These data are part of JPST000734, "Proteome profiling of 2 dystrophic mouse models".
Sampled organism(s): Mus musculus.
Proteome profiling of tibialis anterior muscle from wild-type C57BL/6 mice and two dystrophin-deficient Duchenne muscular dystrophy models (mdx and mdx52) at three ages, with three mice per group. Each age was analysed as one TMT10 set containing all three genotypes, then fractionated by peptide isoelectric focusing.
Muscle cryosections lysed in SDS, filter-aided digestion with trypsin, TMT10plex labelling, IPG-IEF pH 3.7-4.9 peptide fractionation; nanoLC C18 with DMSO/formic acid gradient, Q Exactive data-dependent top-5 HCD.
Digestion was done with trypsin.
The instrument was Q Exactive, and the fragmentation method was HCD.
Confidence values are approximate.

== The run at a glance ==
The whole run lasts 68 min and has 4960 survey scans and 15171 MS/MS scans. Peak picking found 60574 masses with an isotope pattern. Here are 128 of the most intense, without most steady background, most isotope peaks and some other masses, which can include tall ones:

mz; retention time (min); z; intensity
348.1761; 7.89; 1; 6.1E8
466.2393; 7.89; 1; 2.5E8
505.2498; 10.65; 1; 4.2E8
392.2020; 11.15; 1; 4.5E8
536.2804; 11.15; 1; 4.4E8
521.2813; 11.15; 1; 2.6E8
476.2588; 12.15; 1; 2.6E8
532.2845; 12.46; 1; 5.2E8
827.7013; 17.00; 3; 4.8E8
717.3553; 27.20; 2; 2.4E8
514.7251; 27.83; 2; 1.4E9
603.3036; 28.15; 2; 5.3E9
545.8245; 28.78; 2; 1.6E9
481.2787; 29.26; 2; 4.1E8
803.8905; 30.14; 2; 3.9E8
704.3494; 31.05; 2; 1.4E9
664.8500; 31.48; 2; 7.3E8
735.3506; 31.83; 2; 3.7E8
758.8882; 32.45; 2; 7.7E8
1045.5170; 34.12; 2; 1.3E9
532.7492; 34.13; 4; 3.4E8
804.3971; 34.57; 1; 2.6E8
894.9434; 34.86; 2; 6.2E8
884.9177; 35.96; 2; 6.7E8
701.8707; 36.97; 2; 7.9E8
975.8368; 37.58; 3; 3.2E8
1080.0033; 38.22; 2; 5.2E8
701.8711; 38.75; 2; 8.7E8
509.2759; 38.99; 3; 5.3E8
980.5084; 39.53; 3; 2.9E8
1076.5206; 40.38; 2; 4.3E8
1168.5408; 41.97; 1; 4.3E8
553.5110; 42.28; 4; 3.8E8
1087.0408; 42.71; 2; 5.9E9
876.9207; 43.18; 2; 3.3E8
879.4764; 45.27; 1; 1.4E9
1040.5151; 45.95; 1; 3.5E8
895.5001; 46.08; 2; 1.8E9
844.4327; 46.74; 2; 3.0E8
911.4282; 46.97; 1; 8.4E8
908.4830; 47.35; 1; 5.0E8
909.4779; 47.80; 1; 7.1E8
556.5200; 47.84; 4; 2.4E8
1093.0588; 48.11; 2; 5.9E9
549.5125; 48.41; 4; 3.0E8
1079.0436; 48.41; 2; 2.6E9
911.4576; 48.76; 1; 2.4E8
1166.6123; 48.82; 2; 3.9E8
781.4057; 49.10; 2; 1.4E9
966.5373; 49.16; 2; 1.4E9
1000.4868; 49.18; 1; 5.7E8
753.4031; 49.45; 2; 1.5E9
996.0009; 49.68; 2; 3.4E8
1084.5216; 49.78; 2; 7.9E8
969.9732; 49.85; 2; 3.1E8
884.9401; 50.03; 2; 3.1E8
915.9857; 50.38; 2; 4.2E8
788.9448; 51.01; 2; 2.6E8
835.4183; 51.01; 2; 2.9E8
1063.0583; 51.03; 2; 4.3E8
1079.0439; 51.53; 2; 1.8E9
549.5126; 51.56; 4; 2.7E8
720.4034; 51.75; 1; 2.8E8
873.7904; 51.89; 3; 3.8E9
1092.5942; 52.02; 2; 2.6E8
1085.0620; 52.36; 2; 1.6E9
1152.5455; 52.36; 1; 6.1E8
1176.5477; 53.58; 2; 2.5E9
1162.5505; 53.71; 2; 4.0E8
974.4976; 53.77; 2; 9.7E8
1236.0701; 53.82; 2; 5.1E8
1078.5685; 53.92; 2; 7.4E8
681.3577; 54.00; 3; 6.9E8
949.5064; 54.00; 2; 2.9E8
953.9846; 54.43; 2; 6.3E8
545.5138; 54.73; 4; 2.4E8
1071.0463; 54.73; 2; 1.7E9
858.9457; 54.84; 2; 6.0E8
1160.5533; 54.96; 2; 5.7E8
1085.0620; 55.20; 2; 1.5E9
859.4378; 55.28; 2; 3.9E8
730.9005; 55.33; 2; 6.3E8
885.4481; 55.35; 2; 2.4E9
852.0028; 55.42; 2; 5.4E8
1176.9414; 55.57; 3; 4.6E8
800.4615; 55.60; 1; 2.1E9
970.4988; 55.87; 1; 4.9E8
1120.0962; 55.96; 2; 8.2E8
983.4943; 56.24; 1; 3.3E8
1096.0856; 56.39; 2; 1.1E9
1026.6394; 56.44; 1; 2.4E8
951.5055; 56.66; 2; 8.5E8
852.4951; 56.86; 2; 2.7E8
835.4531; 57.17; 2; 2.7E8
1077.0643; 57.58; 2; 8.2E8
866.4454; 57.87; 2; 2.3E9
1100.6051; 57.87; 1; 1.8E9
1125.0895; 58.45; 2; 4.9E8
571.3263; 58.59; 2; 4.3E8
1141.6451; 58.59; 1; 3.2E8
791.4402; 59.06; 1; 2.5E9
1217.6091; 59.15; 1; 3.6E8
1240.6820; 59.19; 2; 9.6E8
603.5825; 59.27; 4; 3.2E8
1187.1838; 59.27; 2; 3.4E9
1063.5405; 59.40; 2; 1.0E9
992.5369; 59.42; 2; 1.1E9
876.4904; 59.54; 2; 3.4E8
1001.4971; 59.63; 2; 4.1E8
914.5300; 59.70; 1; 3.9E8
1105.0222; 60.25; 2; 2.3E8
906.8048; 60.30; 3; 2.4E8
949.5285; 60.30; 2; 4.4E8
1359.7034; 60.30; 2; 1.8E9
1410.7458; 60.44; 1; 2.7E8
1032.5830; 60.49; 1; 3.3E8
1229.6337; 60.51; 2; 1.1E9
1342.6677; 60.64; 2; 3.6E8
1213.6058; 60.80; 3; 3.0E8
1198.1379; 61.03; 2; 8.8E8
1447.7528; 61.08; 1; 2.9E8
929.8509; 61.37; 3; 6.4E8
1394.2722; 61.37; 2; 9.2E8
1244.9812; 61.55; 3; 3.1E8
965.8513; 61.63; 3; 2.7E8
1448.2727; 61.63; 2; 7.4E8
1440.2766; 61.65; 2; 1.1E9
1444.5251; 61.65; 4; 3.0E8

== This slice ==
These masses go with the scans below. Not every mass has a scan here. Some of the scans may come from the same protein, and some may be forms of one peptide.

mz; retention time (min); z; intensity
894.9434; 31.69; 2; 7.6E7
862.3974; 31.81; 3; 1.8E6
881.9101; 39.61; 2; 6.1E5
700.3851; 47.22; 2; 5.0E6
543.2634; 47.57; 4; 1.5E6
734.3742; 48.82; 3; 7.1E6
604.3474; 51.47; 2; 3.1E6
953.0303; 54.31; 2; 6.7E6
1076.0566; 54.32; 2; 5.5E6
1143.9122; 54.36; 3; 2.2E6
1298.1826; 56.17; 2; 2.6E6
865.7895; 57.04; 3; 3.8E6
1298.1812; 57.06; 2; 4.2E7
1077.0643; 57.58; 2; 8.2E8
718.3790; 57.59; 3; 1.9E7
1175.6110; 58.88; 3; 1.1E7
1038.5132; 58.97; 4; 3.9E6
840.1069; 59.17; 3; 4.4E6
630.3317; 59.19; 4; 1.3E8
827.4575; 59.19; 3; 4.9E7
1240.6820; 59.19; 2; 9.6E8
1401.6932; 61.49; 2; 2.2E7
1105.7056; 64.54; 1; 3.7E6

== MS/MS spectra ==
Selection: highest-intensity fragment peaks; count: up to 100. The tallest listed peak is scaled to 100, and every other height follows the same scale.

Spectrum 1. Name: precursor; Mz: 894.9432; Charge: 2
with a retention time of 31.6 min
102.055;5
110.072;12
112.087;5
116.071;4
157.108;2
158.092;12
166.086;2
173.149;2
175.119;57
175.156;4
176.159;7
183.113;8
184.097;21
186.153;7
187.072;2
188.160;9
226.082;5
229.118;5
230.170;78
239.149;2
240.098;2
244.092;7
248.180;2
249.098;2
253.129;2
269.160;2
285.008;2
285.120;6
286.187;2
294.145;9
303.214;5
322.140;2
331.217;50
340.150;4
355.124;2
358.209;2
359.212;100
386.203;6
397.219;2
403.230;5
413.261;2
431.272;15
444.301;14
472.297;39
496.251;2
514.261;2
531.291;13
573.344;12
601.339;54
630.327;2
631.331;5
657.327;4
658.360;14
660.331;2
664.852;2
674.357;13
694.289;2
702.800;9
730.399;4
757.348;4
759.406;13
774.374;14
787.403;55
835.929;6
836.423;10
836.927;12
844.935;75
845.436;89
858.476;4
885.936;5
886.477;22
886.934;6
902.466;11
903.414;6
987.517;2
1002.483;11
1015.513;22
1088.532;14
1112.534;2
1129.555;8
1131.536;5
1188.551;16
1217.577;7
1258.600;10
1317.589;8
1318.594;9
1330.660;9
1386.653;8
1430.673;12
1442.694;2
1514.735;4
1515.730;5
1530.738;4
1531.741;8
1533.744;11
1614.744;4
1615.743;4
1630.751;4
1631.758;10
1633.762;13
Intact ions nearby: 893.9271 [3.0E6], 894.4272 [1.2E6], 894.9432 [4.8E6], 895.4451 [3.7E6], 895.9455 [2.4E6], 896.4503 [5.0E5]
Annotation: b(1) 359.212; whole tag 230.170; y(1) 175.119; b(5) 787.403; b(3) 601.339; a(1) 331.217; b(2) 472.297; b(7) 1015.513; b(6) 886.477; y(9) 1188.551; a(2) 444.301; y(5) 774.374; b(4) 658.360; a(5) 759.406; y(3) 531.291; a(3) 573.344; y(1)-NH3 158.092; y(11) 1430.673; y(7) 1002.483; b(9) 1258.600; y(10) M+1 1318.594; y(10) 1317.589; b(8) 1129.555; b(10) 1386.653; EN internal 244.092; y(6) 903.414; y(2)-NH3 386.203; immonium R-NH3 112.087; y(8) 1131.536; y(2) 403.230; EN-H2O internal 226.082; parent-H2O²⁺ 885.936; EV internal 229.118; immonium E 102.055; y(5)-NH3 757.348; a(6) 858.476; b(8)-NH3 1112.534; a(7) 987.517; EG internal 187.072; y(4) 660.331; y(1)-H2O 157.108; y(3)-NH3 514.261
Likeliest peptide: [+229.1629]-ELEGEVENEQK[+100.0160]R, 90%

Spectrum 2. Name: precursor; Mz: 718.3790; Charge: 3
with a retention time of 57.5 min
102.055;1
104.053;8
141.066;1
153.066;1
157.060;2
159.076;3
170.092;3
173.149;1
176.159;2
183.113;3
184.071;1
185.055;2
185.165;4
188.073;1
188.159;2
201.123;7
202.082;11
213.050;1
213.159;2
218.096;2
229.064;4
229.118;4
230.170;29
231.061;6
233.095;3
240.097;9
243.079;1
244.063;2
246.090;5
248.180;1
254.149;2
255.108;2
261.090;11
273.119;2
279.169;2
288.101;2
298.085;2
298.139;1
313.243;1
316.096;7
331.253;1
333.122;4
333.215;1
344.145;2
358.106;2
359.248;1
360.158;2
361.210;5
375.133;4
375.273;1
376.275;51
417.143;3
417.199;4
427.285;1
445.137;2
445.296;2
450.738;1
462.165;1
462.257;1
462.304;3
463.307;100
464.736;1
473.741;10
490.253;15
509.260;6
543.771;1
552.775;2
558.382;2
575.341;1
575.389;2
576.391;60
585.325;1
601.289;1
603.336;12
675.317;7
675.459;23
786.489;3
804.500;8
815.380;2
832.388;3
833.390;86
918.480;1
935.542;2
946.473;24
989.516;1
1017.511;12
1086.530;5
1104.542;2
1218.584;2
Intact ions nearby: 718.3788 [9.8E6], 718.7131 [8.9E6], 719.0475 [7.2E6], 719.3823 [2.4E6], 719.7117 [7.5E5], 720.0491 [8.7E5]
Annotation: y(2) 463.307; b(5) 833.390; y(3) 576.391; y(1) 376.275; whole tag 230.170; b(6) 946.473; y(4) 675.459; b(2) 490.253; b(7) 1017.511; b(3) 603.336; ME internal 261.090; SN internal 202.082; immonium M 104.053; y(5) 804.500; IS internal 201.123; DD internal 231.061; NM internal 246.090; b(8)-H2O 1086.530; b(1) 361.210; NME internal 375.133; VI-CO internal 185.165; SNM internal 333.122; ID internal 229.118; AS internal 159.076; y(5)-H2O 786.489; ME-CO internal 233.095; IS-H2O internal 183.113; y(2)-H2O 445.296; ASN-H2O internal 255.108; NM-CO internal 218.096; MEV internal 360.158; y(3)-H2O 558.382; IDD internal 344.145; b(5)-H2O 815.380; ASN internal 273.119; b(9) 1218.584; b(8) 1104.542; VI internal 213.159; y(6) 935.542; a(1) 333.215; immonium E 102.055; y(1)-NH3 359.248; a(2) 462.257; a(6) 918.480; b(3)-H2O 585.325; a(7) 989.516; ME-H2O internal 243.079; SNME internal 462.165; SN-H2O internal 184.071; a(3) 575.341; AS-H2O internal 141.066
Likeliest peptide: [+229.1629]-MEIDDLASNMEVISK[+229.1629], 99%

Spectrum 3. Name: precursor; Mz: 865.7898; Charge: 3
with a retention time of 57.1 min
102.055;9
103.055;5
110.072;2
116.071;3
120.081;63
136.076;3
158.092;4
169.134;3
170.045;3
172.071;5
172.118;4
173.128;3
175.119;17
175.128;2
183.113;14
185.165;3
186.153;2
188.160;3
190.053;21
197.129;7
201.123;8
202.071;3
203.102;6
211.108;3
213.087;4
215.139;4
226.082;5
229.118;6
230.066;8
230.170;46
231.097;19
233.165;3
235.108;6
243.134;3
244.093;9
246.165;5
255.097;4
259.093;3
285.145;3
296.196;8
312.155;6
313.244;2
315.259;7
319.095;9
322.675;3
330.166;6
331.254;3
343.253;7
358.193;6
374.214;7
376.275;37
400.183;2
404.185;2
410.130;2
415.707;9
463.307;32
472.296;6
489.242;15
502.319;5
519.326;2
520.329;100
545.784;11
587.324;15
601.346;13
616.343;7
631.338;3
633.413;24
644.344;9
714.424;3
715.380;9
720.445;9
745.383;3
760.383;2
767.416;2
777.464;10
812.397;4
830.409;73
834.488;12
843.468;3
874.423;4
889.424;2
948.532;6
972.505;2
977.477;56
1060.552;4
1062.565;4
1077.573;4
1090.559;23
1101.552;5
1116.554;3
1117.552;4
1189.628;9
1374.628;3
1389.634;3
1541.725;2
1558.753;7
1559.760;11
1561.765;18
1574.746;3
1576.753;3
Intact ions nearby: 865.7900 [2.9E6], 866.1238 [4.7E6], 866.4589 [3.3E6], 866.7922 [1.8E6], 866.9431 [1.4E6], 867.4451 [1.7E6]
Annotation: y(3) 520.329; b(5) 830.409; immonium F 120.081; b(6) 977.477; whole tag 230.170; y(1) 376.275; y(2) 463.307; y(4) 633.413; b(7) 1090.559; TE internal 231.097; b(6)²⁺ 489.242; b(2) 587.324; VT-H2O internal 183.113; y(7) 834.488; b(7)²⁺ 545.784; y(6) 777.464; b(4) 715.380; y(5) 720.445; b(3) 644.344; immonium E 102.055; EN internal 244.093; b(8) 1189.628; b(5)²⁺ 415.707; VT internal 201.123; VTE internal 330.166; b(4)²⁺ 358.193; y(8) 948.532; TE-CO internal 203.102; EV internal 229.118; VTE-H2O internal 312.155; NG internal 172.071; EN-H2O internal 226.082; y(3)-H2O 502.319; y(9) 1077.573; b(5)-H2O 812.397; TE-H2O internal 213.087; a(7) 1062.565; y(9)-NH3 1060.552; b(3)²⁺ 322.675; VT-CO internal 173.128; EV-H2O internal 211.108; VENG internal 400.183
Likeliest peptide: [+229.1629]-EK[+100.0160]GADFLVTEVENGGSLGSK[+229.1629], 90%

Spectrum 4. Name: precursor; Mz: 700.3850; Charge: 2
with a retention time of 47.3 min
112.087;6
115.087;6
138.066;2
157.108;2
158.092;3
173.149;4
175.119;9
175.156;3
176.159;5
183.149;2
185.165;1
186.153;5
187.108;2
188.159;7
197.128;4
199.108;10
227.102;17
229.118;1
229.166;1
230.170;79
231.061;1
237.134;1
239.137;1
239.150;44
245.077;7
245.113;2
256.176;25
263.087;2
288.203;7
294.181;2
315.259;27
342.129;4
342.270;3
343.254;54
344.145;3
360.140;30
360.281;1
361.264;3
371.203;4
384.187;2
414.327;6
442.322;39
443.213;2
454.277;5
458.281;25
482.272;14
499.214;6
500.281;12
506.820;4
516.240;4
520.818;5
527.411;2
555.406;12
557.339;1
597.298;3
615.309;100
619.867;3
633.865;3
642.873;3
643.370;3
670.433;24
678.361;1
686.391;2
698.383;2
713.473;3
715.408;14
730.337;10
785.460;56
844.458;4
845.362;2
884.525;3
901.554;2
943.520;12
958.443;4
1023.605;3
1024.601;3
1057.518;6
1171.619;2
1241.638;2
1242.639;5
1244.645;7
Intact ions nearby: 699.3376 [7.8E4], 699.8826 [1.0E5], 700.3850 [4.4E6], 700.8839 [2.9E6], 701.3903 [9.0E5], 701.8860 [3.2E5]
Annotation: y(5) 615.309; whole tag 230.170; b(5) 785.460; b(1) 343.254; b(2) 442.322; y(3) 360.140; a(1) 315.259; VR internal 256.176; b(4) 670.433; PE internal 227.102; VRPE internal 482.272; b(3) 555.406; PE-CO internal 199.108; y(6) 730.337; y(2)-H2O 245.077; y(4)-NH3 499.214; a(2) 414.327; immonium R-NH3 112.087; y(9) 1057.518; b(7)²⁺ 520.818; y(8) 958.443; y(3)-H2O 342.129; DVR internal 371.203; y(4) 516.240; b(9)²⁺ 633.865; b(6) 884.525; y(5)-H2O 597.298; b(7)-NH3 M+1 1024.601; b(7)-NH3 1023.605; IDD internal 344.145; y(2) 263.087; VIDD internal 443.213; a(3) 527.411; y(7) 845.362; ID internal 229.118; DD internal 231.061
Likeliest peptide: [+229.1629]-LVIDDVRPED, 99%

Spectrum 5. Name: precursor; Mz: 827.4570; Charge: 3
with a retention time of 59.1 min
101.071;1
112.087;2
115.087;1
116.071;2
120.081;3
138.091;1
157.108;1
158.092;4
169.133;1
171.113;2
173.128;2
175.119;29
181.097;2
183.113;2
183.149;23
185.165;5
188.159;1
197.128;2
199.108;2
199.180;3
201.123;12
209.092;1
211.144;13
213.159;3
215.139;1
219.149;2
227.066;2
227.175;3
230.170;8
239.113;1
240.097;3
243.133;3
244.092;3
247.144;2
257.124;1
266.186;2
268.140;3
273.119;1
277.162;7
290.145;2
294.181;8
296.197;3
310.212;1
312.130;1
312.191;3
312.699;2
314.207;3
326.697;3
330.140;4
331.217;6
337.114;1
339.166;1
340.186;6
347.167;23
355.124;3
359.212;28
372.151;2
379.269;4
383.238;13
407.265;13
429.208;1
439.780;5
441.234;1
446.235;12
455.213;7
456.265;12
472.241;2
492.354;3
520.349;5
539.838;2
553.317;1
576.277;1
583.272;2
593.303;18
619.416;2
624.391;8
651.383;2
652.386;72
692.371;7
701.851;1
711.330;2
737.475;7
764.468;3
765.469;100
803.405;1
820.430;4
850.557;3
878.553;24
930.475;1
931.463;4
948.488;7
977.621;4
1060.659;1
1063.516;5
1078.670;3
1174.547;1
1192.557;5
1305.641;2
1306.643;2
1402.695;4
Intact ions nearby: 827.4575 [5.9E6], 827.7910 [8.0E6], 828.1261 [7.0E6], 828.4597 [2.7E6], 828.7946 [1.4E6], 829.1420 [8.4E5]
Annotation: b(5) 765.469; b(4) 652.386; y(1) 175.119; b(1) 359.212; b(6) 878.553; y(3) 347.167; PL-CO internal 183.149; y(5) 593.303; PL internal 211.144; PPVL internal 407.265; b(2) 456.265; VT internal 201.123; y(4) 446.235; a(4) 624.391; PPV internal 294.181; whole tag 230.170; a(5) 737.475; y(6) 692.371; PLED internal 455.213; y(8) 948.488; PLE internal 340.186; a(1) 331.217; PPVLI internal 520.349; VL-CO internal 185.165; y(10) 1192.557; y(9) 1063.516; y(1)-NH3 158.092; b(7) 977.621; y(12) 1402.695; y(7) 820.430; y(3)-NH3 330.140; y(8)-NH3 931.463; VL internal 213.159; LI-CO internal 199.180; LE internal 243.133; IVT internal 314.207; immonium F 120.081; a(6) 850.557; TPL internal 312.191; b(8) 1078.670; DQ internal 244.092; IVT-H2O internal 296.197; LI internal 227.175; PLEDQ internal 583.272; y(2) 290.145; VF-CO internal 219.149; PLEDQQ internal 711.330; TP-CO internal 171.113; VT-CO internal 173.128; TP internal 199.108; DQQ internal 372.151; y(11) M+1 1306.643; y(11) 1305.641; immonium R-NH3 112.087; PPVLIV internal 619.416; VT-H2O internal 183.113; PV internal 197.128; VF internal 247.144; TP-H2O internal 181.097; y(7)-NH3 803.405; y(2)-NH3 273.119; QQ internal 257.124; PV-CO internal 169.133; TPLE internal 441.234; y(5)-NH3 576.277; b(8)-H2O 1060.659; LE-CO internal 215.139; y(8)-H2O 930.475; b(3) 553.317; y(1)-H2O 157.108; y(12)²⁺ 701.851; PVL internal 310.212; y(10)-H2O 1174.547; immonium Q 101.071; y(4)-NH3 429.208
Likeliest peptide: [+229.1629]-EPPVLIVTPLEDQQVFVGDR, 99%

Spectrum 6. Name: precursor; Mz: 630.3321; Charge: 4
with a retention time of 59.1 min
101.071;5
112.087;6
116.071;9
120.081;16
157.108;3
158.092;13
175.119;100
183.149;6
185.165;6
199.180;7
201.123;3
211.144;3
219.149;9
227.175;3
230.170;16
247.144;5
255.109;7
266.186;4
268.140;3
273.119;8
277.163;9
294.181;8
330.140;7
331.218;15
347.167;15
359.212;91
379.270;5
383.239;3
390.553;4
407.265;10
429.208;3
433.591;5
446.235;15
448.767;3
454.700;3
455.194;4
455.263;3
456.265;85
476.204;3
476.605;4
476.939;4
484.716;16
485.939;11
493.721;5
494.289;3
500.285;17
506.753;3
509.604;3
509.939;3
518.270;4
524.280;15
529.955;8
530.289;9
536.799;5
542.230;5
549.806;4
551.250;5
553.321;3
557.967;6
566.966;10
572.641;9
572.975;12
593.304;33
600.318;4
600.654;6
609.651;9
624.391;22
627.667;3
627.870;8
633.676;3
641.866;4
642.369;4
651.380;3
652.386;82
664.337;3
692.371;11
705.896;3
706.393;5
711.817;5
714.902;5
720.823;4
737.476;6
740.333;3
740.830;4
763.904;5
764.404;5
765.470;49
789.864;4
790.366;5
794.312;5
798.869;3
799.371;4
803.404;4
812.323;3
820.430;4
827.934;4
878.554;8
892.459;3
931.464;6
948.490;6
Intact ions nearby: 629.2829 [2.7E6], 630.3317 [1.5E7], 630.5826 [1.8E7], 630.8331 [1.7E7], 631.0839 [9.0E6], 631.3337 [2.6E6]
Against scan 5, the neutral mass is about 37.95 Da heavier. Recurring here: that scan's b(6), y(1), y(3), y(4), y(5), y(6), y(7) and y(8). Moved by the same mass, divided by the ion's charge: that scan's y(12)²⁺ to 720.823.
Annotation: y(1) 175.119; b(1) 359.212; b(2) 456.265; b(4) 652.386; b(5) 765.470; y(5) 593.304; a(4) 624.391; whole tag 230.170; immonium F 120.081; y(4) 446.235; y(3) 347.167; a(1) 331.218; y(1)-NH3 158.092; y(6) 692.371; PPVL internal 407.265; VF-CO internal 219.149; y(2)-NH3 273.119; PPV internal 294.181; b(6) 878.554; y(3)-NH3 330.140; LI-CO internal 199.180; PL-CO internal 183.149; immonium R-NH3 112.087; a(5) 737.476; y(8)-NH3 931.464; y(8) 948.490; y(12)-H2O²⁺ 711.817; immonium Q 101.071; VF internal 247.144; y(9)-H2O²⁺ 542.230; y(7)-NH3 803.404; y(7) 820.430; y(12)²⁺ 720.823; y(1)-H2O 157.108; b(3) 553.321; VT internal 201.123; LI internal 227.175; y(4)-NH3 429.208; PL internal 211.144
Likeliest peptide: [+229.1629]-EPPVLIVTPLEDQQVFVGDR and a potassium ion in place of a proton (+37.956 Da), position not fixed by the fragments, 90%

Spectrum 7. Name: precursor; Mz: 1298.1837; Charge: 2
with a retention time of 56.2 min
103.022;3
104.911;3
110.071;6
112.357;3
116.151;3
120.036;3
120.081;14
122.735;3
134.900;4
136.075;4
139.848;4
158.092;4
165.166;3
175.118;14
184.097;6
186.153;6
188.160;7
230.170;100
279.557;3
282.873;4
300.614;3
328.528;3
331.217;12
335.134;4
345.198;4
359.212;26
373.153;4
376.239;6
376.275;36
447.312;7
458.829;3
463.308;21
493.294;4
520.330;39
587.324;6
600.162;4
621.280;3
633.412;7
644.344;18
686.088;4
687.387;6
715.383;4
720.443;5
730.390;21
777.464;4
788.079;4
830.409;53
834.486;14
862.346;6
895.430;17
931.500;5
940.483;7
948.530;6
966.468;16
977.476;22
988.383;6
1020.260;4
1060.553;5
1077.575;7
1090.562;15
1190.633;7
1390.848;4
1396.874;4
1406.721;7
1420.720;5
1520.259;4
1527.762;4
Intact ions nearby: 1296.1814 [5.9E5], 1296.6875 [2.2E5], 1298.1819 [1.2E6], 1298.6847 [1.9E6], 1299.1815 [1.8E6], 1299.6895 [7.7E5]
Same neutral mass as scan 3, at another charge. Recurring here: that scan's y(2), y(3), y(4), y(5), y(6), y(7), y(8) and y(9).
Annotation: whole tag 230.170; b(5) 830.409; y(3) 520.330; y(1) 376.275; b(1) 359.212; b(6) 977.476; y(2) 463.308; b(3) 644.344; b(7) 1090.562; immonium F 120.081; y(7) 834.486; a(1) 331.217; y(9) 1077.575; y(12) 1406.721; y(4) 633.412; b(2) 587.324; y(8) 948.530; a(4) 687.387; y(5) 720.443; y(8)-NH3 931.500; y(9)-NH3 1060.553; b(4) 715.383; y(6) 777.464
Likeliest peptide: [+229.1629]-EK[+100.0160]GADFLVTEVENGGSLGSK[+229.1629], 90%

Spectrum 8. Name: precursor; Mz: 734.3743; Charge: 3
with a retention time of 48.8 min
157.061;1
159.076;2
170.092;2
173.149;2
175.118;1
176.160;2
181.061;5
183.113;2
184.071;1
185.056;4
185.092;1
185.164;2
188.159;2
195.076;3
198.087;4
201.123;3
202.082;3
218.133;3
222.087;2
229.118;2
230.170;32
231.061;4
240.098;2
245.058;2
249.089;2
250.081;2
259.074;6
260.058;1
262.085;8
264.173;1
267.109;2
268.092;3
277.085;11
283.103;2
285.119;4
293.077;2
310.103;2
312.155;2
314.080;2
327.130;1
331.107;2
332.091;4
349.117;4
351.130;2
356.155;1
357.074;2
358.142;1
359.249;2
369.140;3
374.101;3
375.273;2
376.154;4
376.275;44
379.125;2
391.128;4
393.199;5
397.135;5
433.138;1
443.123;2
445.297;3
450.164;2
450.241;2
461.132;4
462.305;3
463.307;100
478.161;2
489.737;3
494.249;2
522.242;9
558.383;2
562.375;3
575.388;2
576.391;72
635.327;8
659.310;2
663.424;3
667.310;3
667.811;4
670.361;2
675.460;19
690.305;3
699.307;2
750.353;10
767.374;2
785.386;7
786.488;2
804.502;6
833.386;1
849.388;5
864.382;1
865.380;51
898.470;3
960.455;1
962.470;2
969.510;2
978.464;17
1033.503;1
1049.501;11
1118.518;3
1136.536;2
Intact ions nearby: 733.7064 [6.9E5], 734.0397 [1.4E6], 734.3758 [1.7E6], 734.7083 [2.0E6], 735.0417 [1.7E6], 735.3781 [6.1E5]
Relative to scan 2, the neutral mass is about 47.99 Da heavier. The peaks in common include scan 2's y(1), y(2), y(3), y(4) and y(5).
Annotation: y(2) 463.307; y(3) 576.391; b(5) 865.380; y(1) 376.275; whole tag 230.170; y(4) 675.460; b(6) 978.464; b(7) 1049.501; M[+15.9949]E internal 277.085; b(4) 750.353; b(2) 522.242; b(3) 635.327; NM[+15.9949] internal 262.085; M[+15.9949]E-H2O internal 259.074; y(5) 804.502; b(1) 393.199; SNM[+15.9949] internal 349.117; M[+15.9949]EV internal 376.154; NM[+15.9949]E internal 391.128; DD internal 231.061; SN internal 202.082; y(2)-H2O 445.297; IS internal 201.123; b(8)-H2O 1118.518; y(5)-H2O 786.488; SNM[+15.9949]E internal 478.161; a(2) 494.249; SNM[+15.9949]-H2O internal 331.107; y(3)-H2O 558.383; M[+15.9949]E-CO internal 249.089; IS-H2O internal 183.113; b(8) 1136.536; ID internal 229.118; AS internal 159.076; y(1)-NH3 359.249; M[+15.9949]EV-H2O internal 358.142; b(6)-H2O 960.455; SN-H2O internal 184.071
Likeliest peptide: [+229.1629]-M[+31.9898]EIDDLASNM[+15.9949]EVISK[+229.1629], 90%

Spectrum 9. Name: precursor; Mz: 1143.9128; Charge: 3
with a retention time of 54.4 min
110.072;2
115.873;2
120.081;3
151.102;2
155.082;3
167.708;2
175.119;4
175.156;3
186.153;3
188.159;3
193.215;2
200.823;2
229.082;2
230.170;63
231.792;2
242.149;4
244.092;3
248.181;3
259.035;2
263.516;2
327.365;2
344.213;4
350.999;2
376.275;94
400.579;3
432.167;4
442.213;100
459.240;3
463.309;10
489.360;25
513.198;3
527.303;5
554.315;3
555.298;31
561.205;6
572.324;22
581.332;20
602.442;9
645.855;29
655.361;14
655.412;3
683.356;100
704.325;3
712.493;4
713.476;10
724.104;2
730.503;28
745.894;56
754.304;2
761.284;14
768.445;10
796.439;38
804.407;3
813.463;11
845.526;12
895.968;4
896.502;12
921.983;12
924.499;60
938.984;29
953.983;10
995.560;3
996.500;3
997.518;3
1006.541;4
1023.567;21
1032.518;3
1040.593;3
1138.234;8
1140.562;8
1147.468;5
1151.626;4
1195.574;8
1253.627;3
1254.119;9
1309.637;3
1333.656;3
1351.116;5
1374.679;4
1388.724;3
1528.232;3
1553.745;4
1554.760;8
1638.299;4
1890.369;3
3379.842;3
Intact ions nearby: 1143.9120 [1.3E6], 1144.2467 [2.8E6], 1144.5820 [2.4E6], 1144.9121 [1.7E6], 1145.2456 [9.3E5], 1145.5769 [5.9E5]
Annotation: b(4) 683.356; b(2)-NH3 442.213; y(1) 376.275; whole tag 230.170; b(6) 924.499; y(10)²⁺ 745.894; b(5) 796.439; b(3)-NH3 555.298; y(8)²⁺ 645.855; y(14)²⁺ 938.984; y(4) 730.503; y(2) 489.360; b(3) 572.324; b(7) 1023.567; y(7)²⁺ 581.332; a(4) 655.361; y(5) 845.526; a(6) 896.502; y(4)-NH3 713.476; a(5) 768.445; y(3) 602.442; parent-NH3³⁺ 1138.234; y(19)-NH3²⁺ 1195.574; ERC[+57.0215]D internal 561.205; b(8) 1151.626; b(7)-NH3 1006.541; y(4)-H2O 712.493; LQ internal 242.149; b(1) 344.213; RC[+57.0215]D internal 432.167; b(2) 459.240; y(15)²⁺ 996.500; b(3)-H2O 554.315; y(20)²⁺ 1253.627; DQ internal 244.092
Likeliest peptide: [+229.1629]-NDLQ[-17.0265]LQVQSEADSLADAEERC[+57.0215]DQLIK[+229.1629], 70%; alternatively something unlisted, 30%

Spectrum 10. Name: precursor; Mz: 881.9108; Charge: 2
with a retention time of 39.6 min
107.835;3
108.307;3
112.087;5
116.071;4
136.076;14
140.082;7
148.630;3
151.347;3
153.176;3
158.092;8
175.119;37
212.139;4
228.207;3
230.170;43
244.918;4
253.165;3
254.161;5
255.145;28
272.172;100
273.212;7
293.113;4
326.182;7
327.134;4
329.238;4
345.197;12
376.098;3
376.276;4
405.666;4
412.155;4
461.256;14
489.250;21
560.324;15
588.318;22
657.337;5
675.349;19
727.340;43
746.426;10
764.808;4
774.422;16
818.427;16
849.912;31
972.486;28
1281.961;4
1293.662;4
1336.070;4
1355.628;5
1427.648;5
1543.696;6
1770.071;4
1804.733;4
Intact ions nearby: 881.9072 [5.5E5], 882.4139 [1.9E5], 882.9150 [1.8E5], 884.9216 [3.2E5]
Annotation: y(2) 272.172; y(5) 727.340; whole tag 230.170; y(1) 175.119; parent-CH4SO²⁺ 849.912; b(8)-CH4SO 972.486; y(2)-NH3 255.145; b(4) 588.318; b(3) 489.250; b(5) 675.349; b(6) 774.422; a(4) 560.324; a(3) 461.256; immonium Y 136.076; b(1) 345.197; a(6) 746.426; y(1)-NH3 158.092; immonium R-NH3 112.087; b(5)-H2O 657.337; y(2)-H2O 254.161; b(11)-CH4SO 1427.648; YY internal 327.134; YE internal 293.113
Likeliest peptide: [+229.1629]-DGSVSVM[+15.9949]DYYEPR, 99%

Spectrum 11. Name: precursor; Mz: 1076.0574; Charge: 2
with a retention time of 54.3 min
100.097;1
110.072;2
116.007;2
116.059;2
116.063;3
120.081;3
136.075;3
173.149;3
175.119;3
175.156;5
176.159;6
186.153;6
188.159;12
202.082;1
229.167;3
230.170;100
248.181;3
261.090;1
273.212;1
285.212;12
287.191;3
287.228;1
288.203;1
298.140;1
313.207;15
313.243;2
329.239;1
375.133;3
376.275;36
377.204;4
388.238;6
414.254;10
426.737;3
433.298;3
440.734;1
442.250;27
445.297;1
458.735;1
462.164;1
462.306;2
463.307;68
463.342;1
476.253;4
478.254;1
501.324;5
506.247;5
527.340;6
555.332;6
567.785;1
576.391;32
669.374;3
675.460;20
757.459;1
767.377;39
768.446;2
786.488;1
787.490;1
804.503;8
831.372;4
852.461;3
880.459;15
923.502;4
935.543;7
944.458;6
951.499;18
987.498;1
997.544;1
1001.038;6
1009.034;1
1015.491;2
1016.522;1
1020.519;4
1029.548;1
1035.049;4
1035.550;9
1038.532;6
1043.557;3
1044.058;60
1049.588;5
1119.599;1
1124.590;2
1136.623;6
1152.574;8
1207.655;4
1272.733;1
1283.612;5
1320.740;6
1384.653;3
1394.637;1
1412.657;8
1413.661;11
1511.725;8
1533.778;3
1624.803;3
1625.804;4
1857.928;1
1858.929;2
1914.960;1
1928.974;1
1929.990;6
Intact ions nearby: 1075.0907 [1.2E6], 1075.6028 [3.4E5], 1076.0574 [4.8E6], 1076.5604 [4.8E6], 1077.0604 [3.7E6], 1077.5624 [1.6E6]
Annotation: whole tag 230.170; y(2) 463.307; parent-CH4SO²⁺ 1044.058; b(5)-CH4SO 767.377; y(1) 376.275; y(3) 576.391; b(2)-CH4SO 442.250; y(4) 675.460; b(7)-CH4SO 951.499; b(6)-CH4SO 880.459; b(11)-CH4SO M+1 1413.661; b(9)-CH4SO 1152.574; b(11)-CH4SO 1412.657; b(12)-CH4SO 1511.725; y(5) 804.503; y(6) 935.543; y(8) 1136.623; b(6) 944.458; b(3)-CH4SO 555.332; y(10) 1320.740; b(8)-CH4SO 1038.532; y(7) 1049.588; b(2) 506.247; b(10)-CH4SO 1283.612; b(1) 377.204; y(9) 1207.655; b(13)-CH4SO M+1 1625.804; b(5) 831.372; NME internal 375.133; b(13)-CH4SO 1624.803; b(7) 1015.491; a(2) 478.254; y(2)-H2O 445.297; SNME internal 462.164; y(5)-H2O 786.488; a(7) 987.498; y(8)-NH3 1119.599
Likeliest peptide: [+229.1629]-M[+15.9949]EID[-18.0106]DLASNMEVISK[+229.1629], 45%; alternatively [+229.1629]-M[+15.9949]EIDD[-18.0106]LASNMEVISK[+229.1629], 45%

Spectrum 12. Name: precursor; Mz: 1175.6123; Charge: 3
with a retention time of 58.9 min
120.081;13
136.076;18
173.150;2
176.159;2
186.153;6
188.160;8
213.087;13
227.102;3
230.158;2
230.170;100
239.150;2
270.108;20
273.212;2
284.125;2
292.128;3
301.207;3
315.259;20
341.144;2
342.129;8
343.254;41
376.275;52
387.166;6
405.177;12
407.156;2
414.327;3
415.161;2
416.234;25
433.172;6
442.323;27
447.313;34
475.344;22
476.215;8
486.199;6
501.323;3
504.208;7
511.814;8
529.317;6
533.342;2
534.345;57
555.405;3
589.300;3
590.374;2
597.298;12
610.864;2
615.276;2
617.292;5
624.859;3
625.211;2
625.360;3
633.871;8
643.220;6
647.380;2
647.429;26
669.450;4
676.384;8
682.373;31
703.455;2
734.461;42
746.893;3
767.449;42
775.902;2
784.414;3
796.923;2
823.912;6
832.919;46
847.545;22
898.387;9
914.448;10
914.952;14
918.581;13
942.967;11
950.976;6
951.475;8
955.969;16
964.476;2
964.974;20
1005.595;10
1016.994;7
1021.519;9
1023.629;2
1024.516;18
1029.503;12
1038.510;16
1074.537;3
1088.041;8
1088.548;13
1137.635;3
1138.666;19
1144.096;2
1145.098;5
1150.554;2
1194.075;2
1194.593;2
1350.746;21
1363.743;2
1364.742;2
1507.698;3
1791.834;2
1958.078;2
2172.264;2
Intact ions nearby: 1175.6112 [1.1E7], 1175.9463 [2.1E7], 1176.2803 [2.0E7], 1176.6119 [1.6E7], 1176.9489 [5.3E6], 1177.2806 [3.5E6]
Annotation: -
Likeliest peptide: unidentified

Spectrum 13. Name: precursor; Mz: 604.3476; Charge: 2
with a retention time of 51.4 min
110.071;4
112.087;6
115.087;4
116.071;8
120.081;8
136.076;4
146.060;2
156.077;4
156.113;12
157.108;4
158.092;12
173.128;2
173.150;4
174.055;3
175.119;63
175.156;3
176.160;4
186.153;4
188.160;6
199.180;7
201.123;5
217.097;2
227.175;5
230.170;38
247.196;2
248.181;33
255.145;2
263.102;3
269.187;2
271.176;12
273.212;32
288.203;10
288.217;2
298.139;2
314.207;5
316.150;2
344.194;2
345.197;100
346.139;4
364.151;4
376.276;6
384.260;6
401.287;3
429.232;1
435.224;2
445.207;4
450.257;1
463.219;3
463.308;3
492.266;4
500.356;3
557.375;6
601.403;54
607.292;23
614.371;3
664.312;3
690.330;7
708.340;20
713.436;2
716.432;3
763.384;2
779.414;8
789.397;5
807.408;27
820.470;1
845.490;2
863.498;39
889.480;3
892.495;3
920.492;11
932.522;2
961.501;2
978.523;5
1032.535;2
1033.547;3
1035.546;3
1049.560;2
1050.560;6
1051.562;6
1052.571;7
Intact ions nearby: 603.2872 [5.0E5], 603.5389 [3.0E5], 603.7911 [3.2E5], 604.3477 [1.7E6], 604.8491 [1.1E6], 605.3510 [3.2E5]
Annotation: b(1) 345.197; y(1) 175.119; y(5) 601.403; y(7) 863.498; whole tag 230.170; b(5) 807.408; b(3) 607.292; b(4) 708.340; y(2)-NH3 271.176; y(1)-NH3 158.092; b(6) 920.492; y(2) 288.203; a(5) 779.414; immonium F 120.081; b(4)-H2O 690.330; II-CO internal 199.180; y(3)-NH3 384.260; immonium R-NH3 112.087; b(5)-H2O 789.397; TV internal 201.123; TVI internal 314.207; II internal 227.175; FDT internal 364.151; b(2) 492.266; FDT-H2O internal 346.139; y(1)-H2O 157.108; FDTV internal 463.219; y(6) 716.432; y(4) 500.356; a(6) 892.495; y(3) 401.287; FD internal 263.102; TV-CO internal 173.128; DTV-H2O internal 298.139; y(7)-H2O 845.490; DTV internal 316.150; DTVI internal 429.232
Likeliest peptide: [+229.1629]-N[+0.9840]FDTVIIR, 99%

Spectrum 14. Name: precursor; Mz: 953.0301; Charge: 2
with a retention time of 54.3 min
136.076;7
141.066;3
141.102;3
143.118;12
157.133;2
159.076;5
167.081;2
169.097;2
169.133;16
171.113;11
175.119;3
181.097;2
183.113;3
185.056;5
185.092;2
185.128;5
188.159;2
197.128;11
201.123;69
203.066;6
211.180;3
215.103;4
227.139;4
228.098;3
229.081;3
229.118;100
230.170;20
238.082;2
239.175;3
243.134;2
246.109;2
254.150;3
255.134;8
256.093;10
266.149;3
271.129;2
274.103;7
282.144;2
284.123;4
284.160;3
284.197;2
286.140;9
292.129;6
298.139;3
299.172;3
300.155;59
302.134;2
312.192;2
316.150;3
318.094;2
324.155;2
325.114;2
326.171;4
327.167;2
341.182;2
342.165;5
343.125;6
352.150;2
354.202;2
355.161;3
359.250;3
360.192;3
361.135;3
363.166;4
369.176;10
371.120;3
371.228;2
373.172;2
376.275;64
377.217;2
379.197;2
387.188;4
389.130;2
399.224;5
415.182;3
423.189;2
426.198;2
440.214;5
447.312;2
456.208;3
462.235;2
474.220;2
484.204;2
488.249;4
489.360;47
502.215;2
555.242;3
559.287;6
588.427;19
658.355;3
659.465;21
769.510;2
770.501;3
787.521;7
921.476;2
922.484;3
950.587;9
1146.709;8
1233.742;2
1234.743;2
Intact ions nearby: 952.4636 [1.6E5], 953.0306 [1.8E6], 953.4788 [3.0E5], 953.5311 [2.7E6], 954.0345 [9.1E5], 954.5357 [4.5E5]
Annotation: b(2) 229.118; a(2) 201.123; y(1) 376.275; b(3) 300.155; y(2) 489.360; y(4) 659.465; whole tag 230.170; y(3) 588.427; PV-CO internal 169.133; AV-CO internal 143.118; PV internal 197.128; AV internal 171.113; DSA-H2O internal 256.093; y(6) 950.587; AVD internal 286.140; y(8) 1146.709; DSA internal 274.103; y(5) 787.521; immonium Y 136.076; YQ internal 292.129; DS internal 203.066; PVYQA internal 559.287; SA internal 159.076; LA internal 185.128; b(4) 399.224; DS-H2O internal 185.056; VD internal 215.103; YQA internal 363.166; VDS-H2O internal 284.123; PVYQ internal 488.249; PVYQAV internal 658.355; DSAS internal 361.135; PVY internal 360.192; SPV internal 284.160; y(5)-NH3 770.501; SPV-H2O internal 266.149; QAV internal 299.172; SAS-H2O internal 228.098; y(1)-NH3 359.250; SA-H2O internal 141.066; LA-CO internal 157.133; SP internal 185.092; VDS internal 302.134; a(4) 371.228; SP-H2O internal 167.081; b(3)-H2O 282.144; y(9) M+1 1234.743; y(9) 1233.742; SAS internal 246.109; LAV internal 284.197; AVDS internal 373.172; VYQA internal 462.235
Likeliest peptide: DLAVDSASPVYQAVIK[+229.1629], 99%

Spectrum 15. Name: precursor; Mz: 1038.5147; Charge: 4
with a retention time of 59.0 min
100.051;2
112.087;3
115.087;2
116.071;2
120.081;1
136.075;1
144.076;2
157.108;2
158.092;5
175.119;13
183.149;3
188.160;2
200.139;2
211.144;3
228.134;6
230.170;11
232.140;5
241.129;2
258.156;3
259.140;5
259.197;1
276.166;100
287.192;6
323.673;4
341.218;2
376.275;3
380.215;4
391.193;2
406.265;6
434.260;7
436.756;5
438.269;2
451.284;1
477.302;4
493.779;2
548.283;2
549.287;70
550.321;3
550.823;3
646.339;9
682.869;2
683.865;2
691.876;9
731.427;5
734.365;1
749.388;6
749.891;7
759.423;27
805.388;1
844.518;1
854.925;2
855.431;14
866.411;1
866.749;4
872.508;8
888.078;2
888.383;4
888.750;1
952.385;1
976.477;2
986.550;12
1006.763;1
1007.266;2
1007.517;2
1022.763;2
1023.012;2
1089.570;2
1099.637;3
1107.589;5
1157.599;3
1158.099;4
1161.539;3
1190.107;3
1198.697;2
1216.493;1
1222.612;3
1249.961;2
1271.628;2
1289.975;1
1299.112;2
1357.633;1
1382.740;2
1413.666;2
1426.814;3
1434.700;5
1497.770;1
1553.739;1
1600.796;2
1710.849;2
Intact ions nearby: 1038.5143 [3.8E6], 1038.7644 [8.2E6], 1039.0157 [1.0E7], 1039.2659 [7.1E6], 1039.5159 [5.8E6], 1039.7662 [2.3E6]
Annotation: y(2) 276.166; b(3) 549.287; b(5) 759.423; y(12)²⁺ 855.431; y(1) 175.119; b(7) 986.550; whole tag 230.170; b(4) 646.339; y(9)²⁺ 691.876; b(6) 872.508; y(10)²⁺ M+1 749.891; b(2) 434.260; LN internal 228.134; y(10)²⁺ 749.388; a(2) 406.265; b(1) 287.192; a(5) 731.427; y(1)-NH3 158.092; y(2)-NH3 259.140; PL internal 211.144; b(11) 1426.814; b(8) 1099.637; y(2)-H2O 258.156; immonium R-NH3 112.087; PL-CO internal 183.149; LN-CO internal 200.139; y(3) 391.193; y(9) 1382.740; PLLN internal 438.269; y(9)-H2O²⁺ 682.869; b(9) 1198.697; y(1)-H2O 157.108; LLN internal 341.218; a(1) 259.197; immonium F 120.081; y(10) 1497.770; y(6) 734.365; immonium Y 136.075; a(6) 844.518
Likeliest peptide: [+229.1629]-GFDPLLNLVLDGTM[+15.9949]EYM[+15.9949]RDPDDQYK[+229.1629]LTEDTR, 99%

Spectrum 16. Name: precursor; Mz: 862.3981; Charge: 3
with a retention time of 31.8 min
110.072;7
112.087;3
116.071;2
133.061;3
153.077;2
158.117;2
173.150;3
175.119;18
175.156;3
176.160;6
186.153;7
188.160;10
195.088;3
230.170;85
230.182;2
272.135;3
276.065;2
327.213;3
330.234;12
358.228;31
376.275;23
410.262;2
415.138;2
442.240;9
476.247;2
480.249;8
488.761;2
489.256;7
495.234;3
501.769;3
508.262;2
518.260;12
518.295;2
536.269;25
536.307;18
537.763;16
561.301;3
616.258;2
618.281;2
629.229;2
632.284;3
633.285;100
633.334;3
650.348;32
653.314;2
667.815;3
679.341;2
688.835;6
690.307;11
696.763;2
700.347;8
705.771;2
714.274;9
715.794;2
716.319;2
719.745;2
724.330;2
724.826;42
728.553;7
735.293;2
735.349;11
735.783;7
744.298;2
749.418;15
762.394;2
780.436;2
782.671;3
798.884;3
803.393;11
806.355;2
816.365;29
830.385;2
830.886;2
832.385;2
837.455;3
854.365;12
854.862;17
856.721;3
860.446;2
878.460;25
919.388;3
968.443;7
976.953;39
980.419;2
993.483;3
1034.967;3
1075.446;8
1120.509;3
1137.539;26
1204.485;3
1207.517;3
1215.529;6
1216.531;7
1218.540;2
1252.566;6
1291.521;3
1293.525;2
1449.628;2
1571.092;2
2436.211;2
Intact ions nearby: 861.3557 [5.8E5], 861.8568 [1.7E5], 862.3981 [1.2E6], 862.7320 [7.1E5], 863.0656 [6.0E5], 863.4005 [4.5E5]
Annotation: b(3) 633.285; whole tag 230.170; b(10)²⁺ 724.826; y(15)²⁺ 976.953; y(3) 650.348; b(1) 358.228; y(8) 1137.539; y(5) 878.460; y(1) 376.275; y(2) 536.307; b(13)²⁺ M+1 854.862; b(7)²⁺ 537.763; y(4) 749.418; a(1) 330.234; b(13)²⁺ 854.365; b(2) 518.260; b(4) 690.307; b(5) 803.393; N[+0.9840]GIR internal 442.240; b(6)²⁺ 480.249; b(8)-H2O 1216.531; y(15)-NH3²⁺ 968.443; y(9) 1252.566; parent-NH3³⁺ 856.721; y(6) 993.483; immonium R-NH3 112.087; y(8)-NH3 1120.509; GIR internal 327.213; RD internal 272.135; b(10)-NH3²⁺ 716.319; y(5)-H2O 860.446; y(2)-H2O 518.295; C[+57.0215]N[+0.9840] internal 276.065; b(3)-NH3 616.258
Likeliest peptide: [+229.1629]-QC[+57.0215]N[+0.9840]GIRDC[+57.0215]VDGSDEVNC[+57.0215]K[+229.1629], 99%

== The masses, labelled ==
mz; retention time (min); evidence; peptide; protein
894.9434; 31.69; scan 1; [+229.1629]-ELEGEVENEQK[+100.0160]R; Myh1 (or a close relative)
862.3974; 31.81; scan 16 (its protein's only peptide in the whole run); [+229.1629]-QC[+57.0215]N[+0.9840]GIRDC[+57.0215]VDGSDEVNC[+57.0215]K[+229.1629]; Vldlr (rests on one peptide)
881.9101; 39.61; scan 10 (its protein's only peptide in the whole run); [+229.1629]-DGSVSVM[+15.9949]DYYEPR; Cd109 (rests on one peptide)
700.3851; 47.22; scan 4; [+229.1629]-LVIDDVRPED; Mybpc2
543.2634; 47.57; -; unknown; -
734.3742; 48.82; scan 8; [+229.1629]-M[+31.9898]EIDDLASNM[+15.9949]EVISK[+229.1629]; Myh1
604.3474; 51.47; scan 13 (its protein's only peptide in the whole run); [+229.1629]-N[+0.9840]FDTVIIR; Afg1l (rests on one peptide)
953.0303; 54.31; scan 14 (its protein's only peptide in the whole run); DLAVDSASPVYQAVIK[+229.1629]; Ldb3 (rests on one peptide)
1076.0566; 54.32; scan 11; [+229.1629]-M[+15.9949]EID[-18.0106]DLASNMEVISK[+229.1629] (site uncertain); Myh1
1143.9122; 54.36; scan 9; [+229.1629]-NDLQ[-17.0265]LQVQSEADSLADAEERC[+57.0215]DQLIK[+229.1629] (uncertain); Myh1, if the peptide is right
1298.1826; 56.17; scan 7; [+229.1629]-EK[+100.0160]GADFLVTEVENGGSLGSK[+229.1629]; Pkm
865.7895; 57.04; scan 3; [+229.1629]-EK[+100.0160]GADFLVTEVENGGSLGSK[+229.1629]; Pkm
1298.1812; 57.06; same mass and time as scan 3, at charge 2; [+229.1629]-EK[+100.0160]GADFLVTEVENGGSLGSK[+229.1629]; Pkm
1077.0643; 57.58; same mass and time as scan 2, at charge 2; [+229.1629]-MEIDDLASNMEVISK[+229.1629]; Myh1
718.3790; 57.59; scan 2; [+229.1629]-MEIDDLASNMEVISK[+229.1629]; Myh1
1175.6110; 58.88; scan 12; unknown; -
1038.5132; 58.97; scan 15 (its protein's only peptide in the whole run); [+229.1629]-GFDPLLNLVLDGTM[+15.9949]EYM[+15.9949]RDPDDQYK[+229.1629]LTEDTR; Lsm7 (rests on one peptide)
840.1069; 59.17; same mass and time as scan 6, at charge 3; [+229.1629]-EPPVLIVTPLEDQQVFVGDR + a potassium ion in place of a proton (+37.956 Da) (site open); Mybpc2
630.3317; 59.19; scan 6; [+229.1629]-EPPVLIVTPLEDQQVFVGDR with a potassium ion in place of a proton (+37.956 Da); the site is not settled; Mybpc2
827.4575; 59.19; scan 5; [+229.1629]-EPPVLIVTPLEDQQVFVGDR; Mybpc2
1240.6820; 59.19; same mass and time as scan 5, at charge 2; [+229.1629]-EPPVLIVTPLEDQQVFVGDR; Mybpc2
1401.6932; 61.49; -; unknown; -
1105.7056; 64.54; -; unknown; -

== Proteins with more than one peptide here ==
- Scans 1, 2, 8 and 11: 2 peptides of Myosin-1 (Myh1, Q5SX40). These scans cover residues 1233-1247 and 1828-1839 of its 1942 residues. 1 of the peptides could also come from a close relative. Scan 9 may belong here too.
- Scans 4, 5 and 6: 2 peptides of Myosin-binding protein C, fast-type (Mybpc2, Q5XKE0). These scans cover residues 338-357 and 490-499 of its 1136 residues.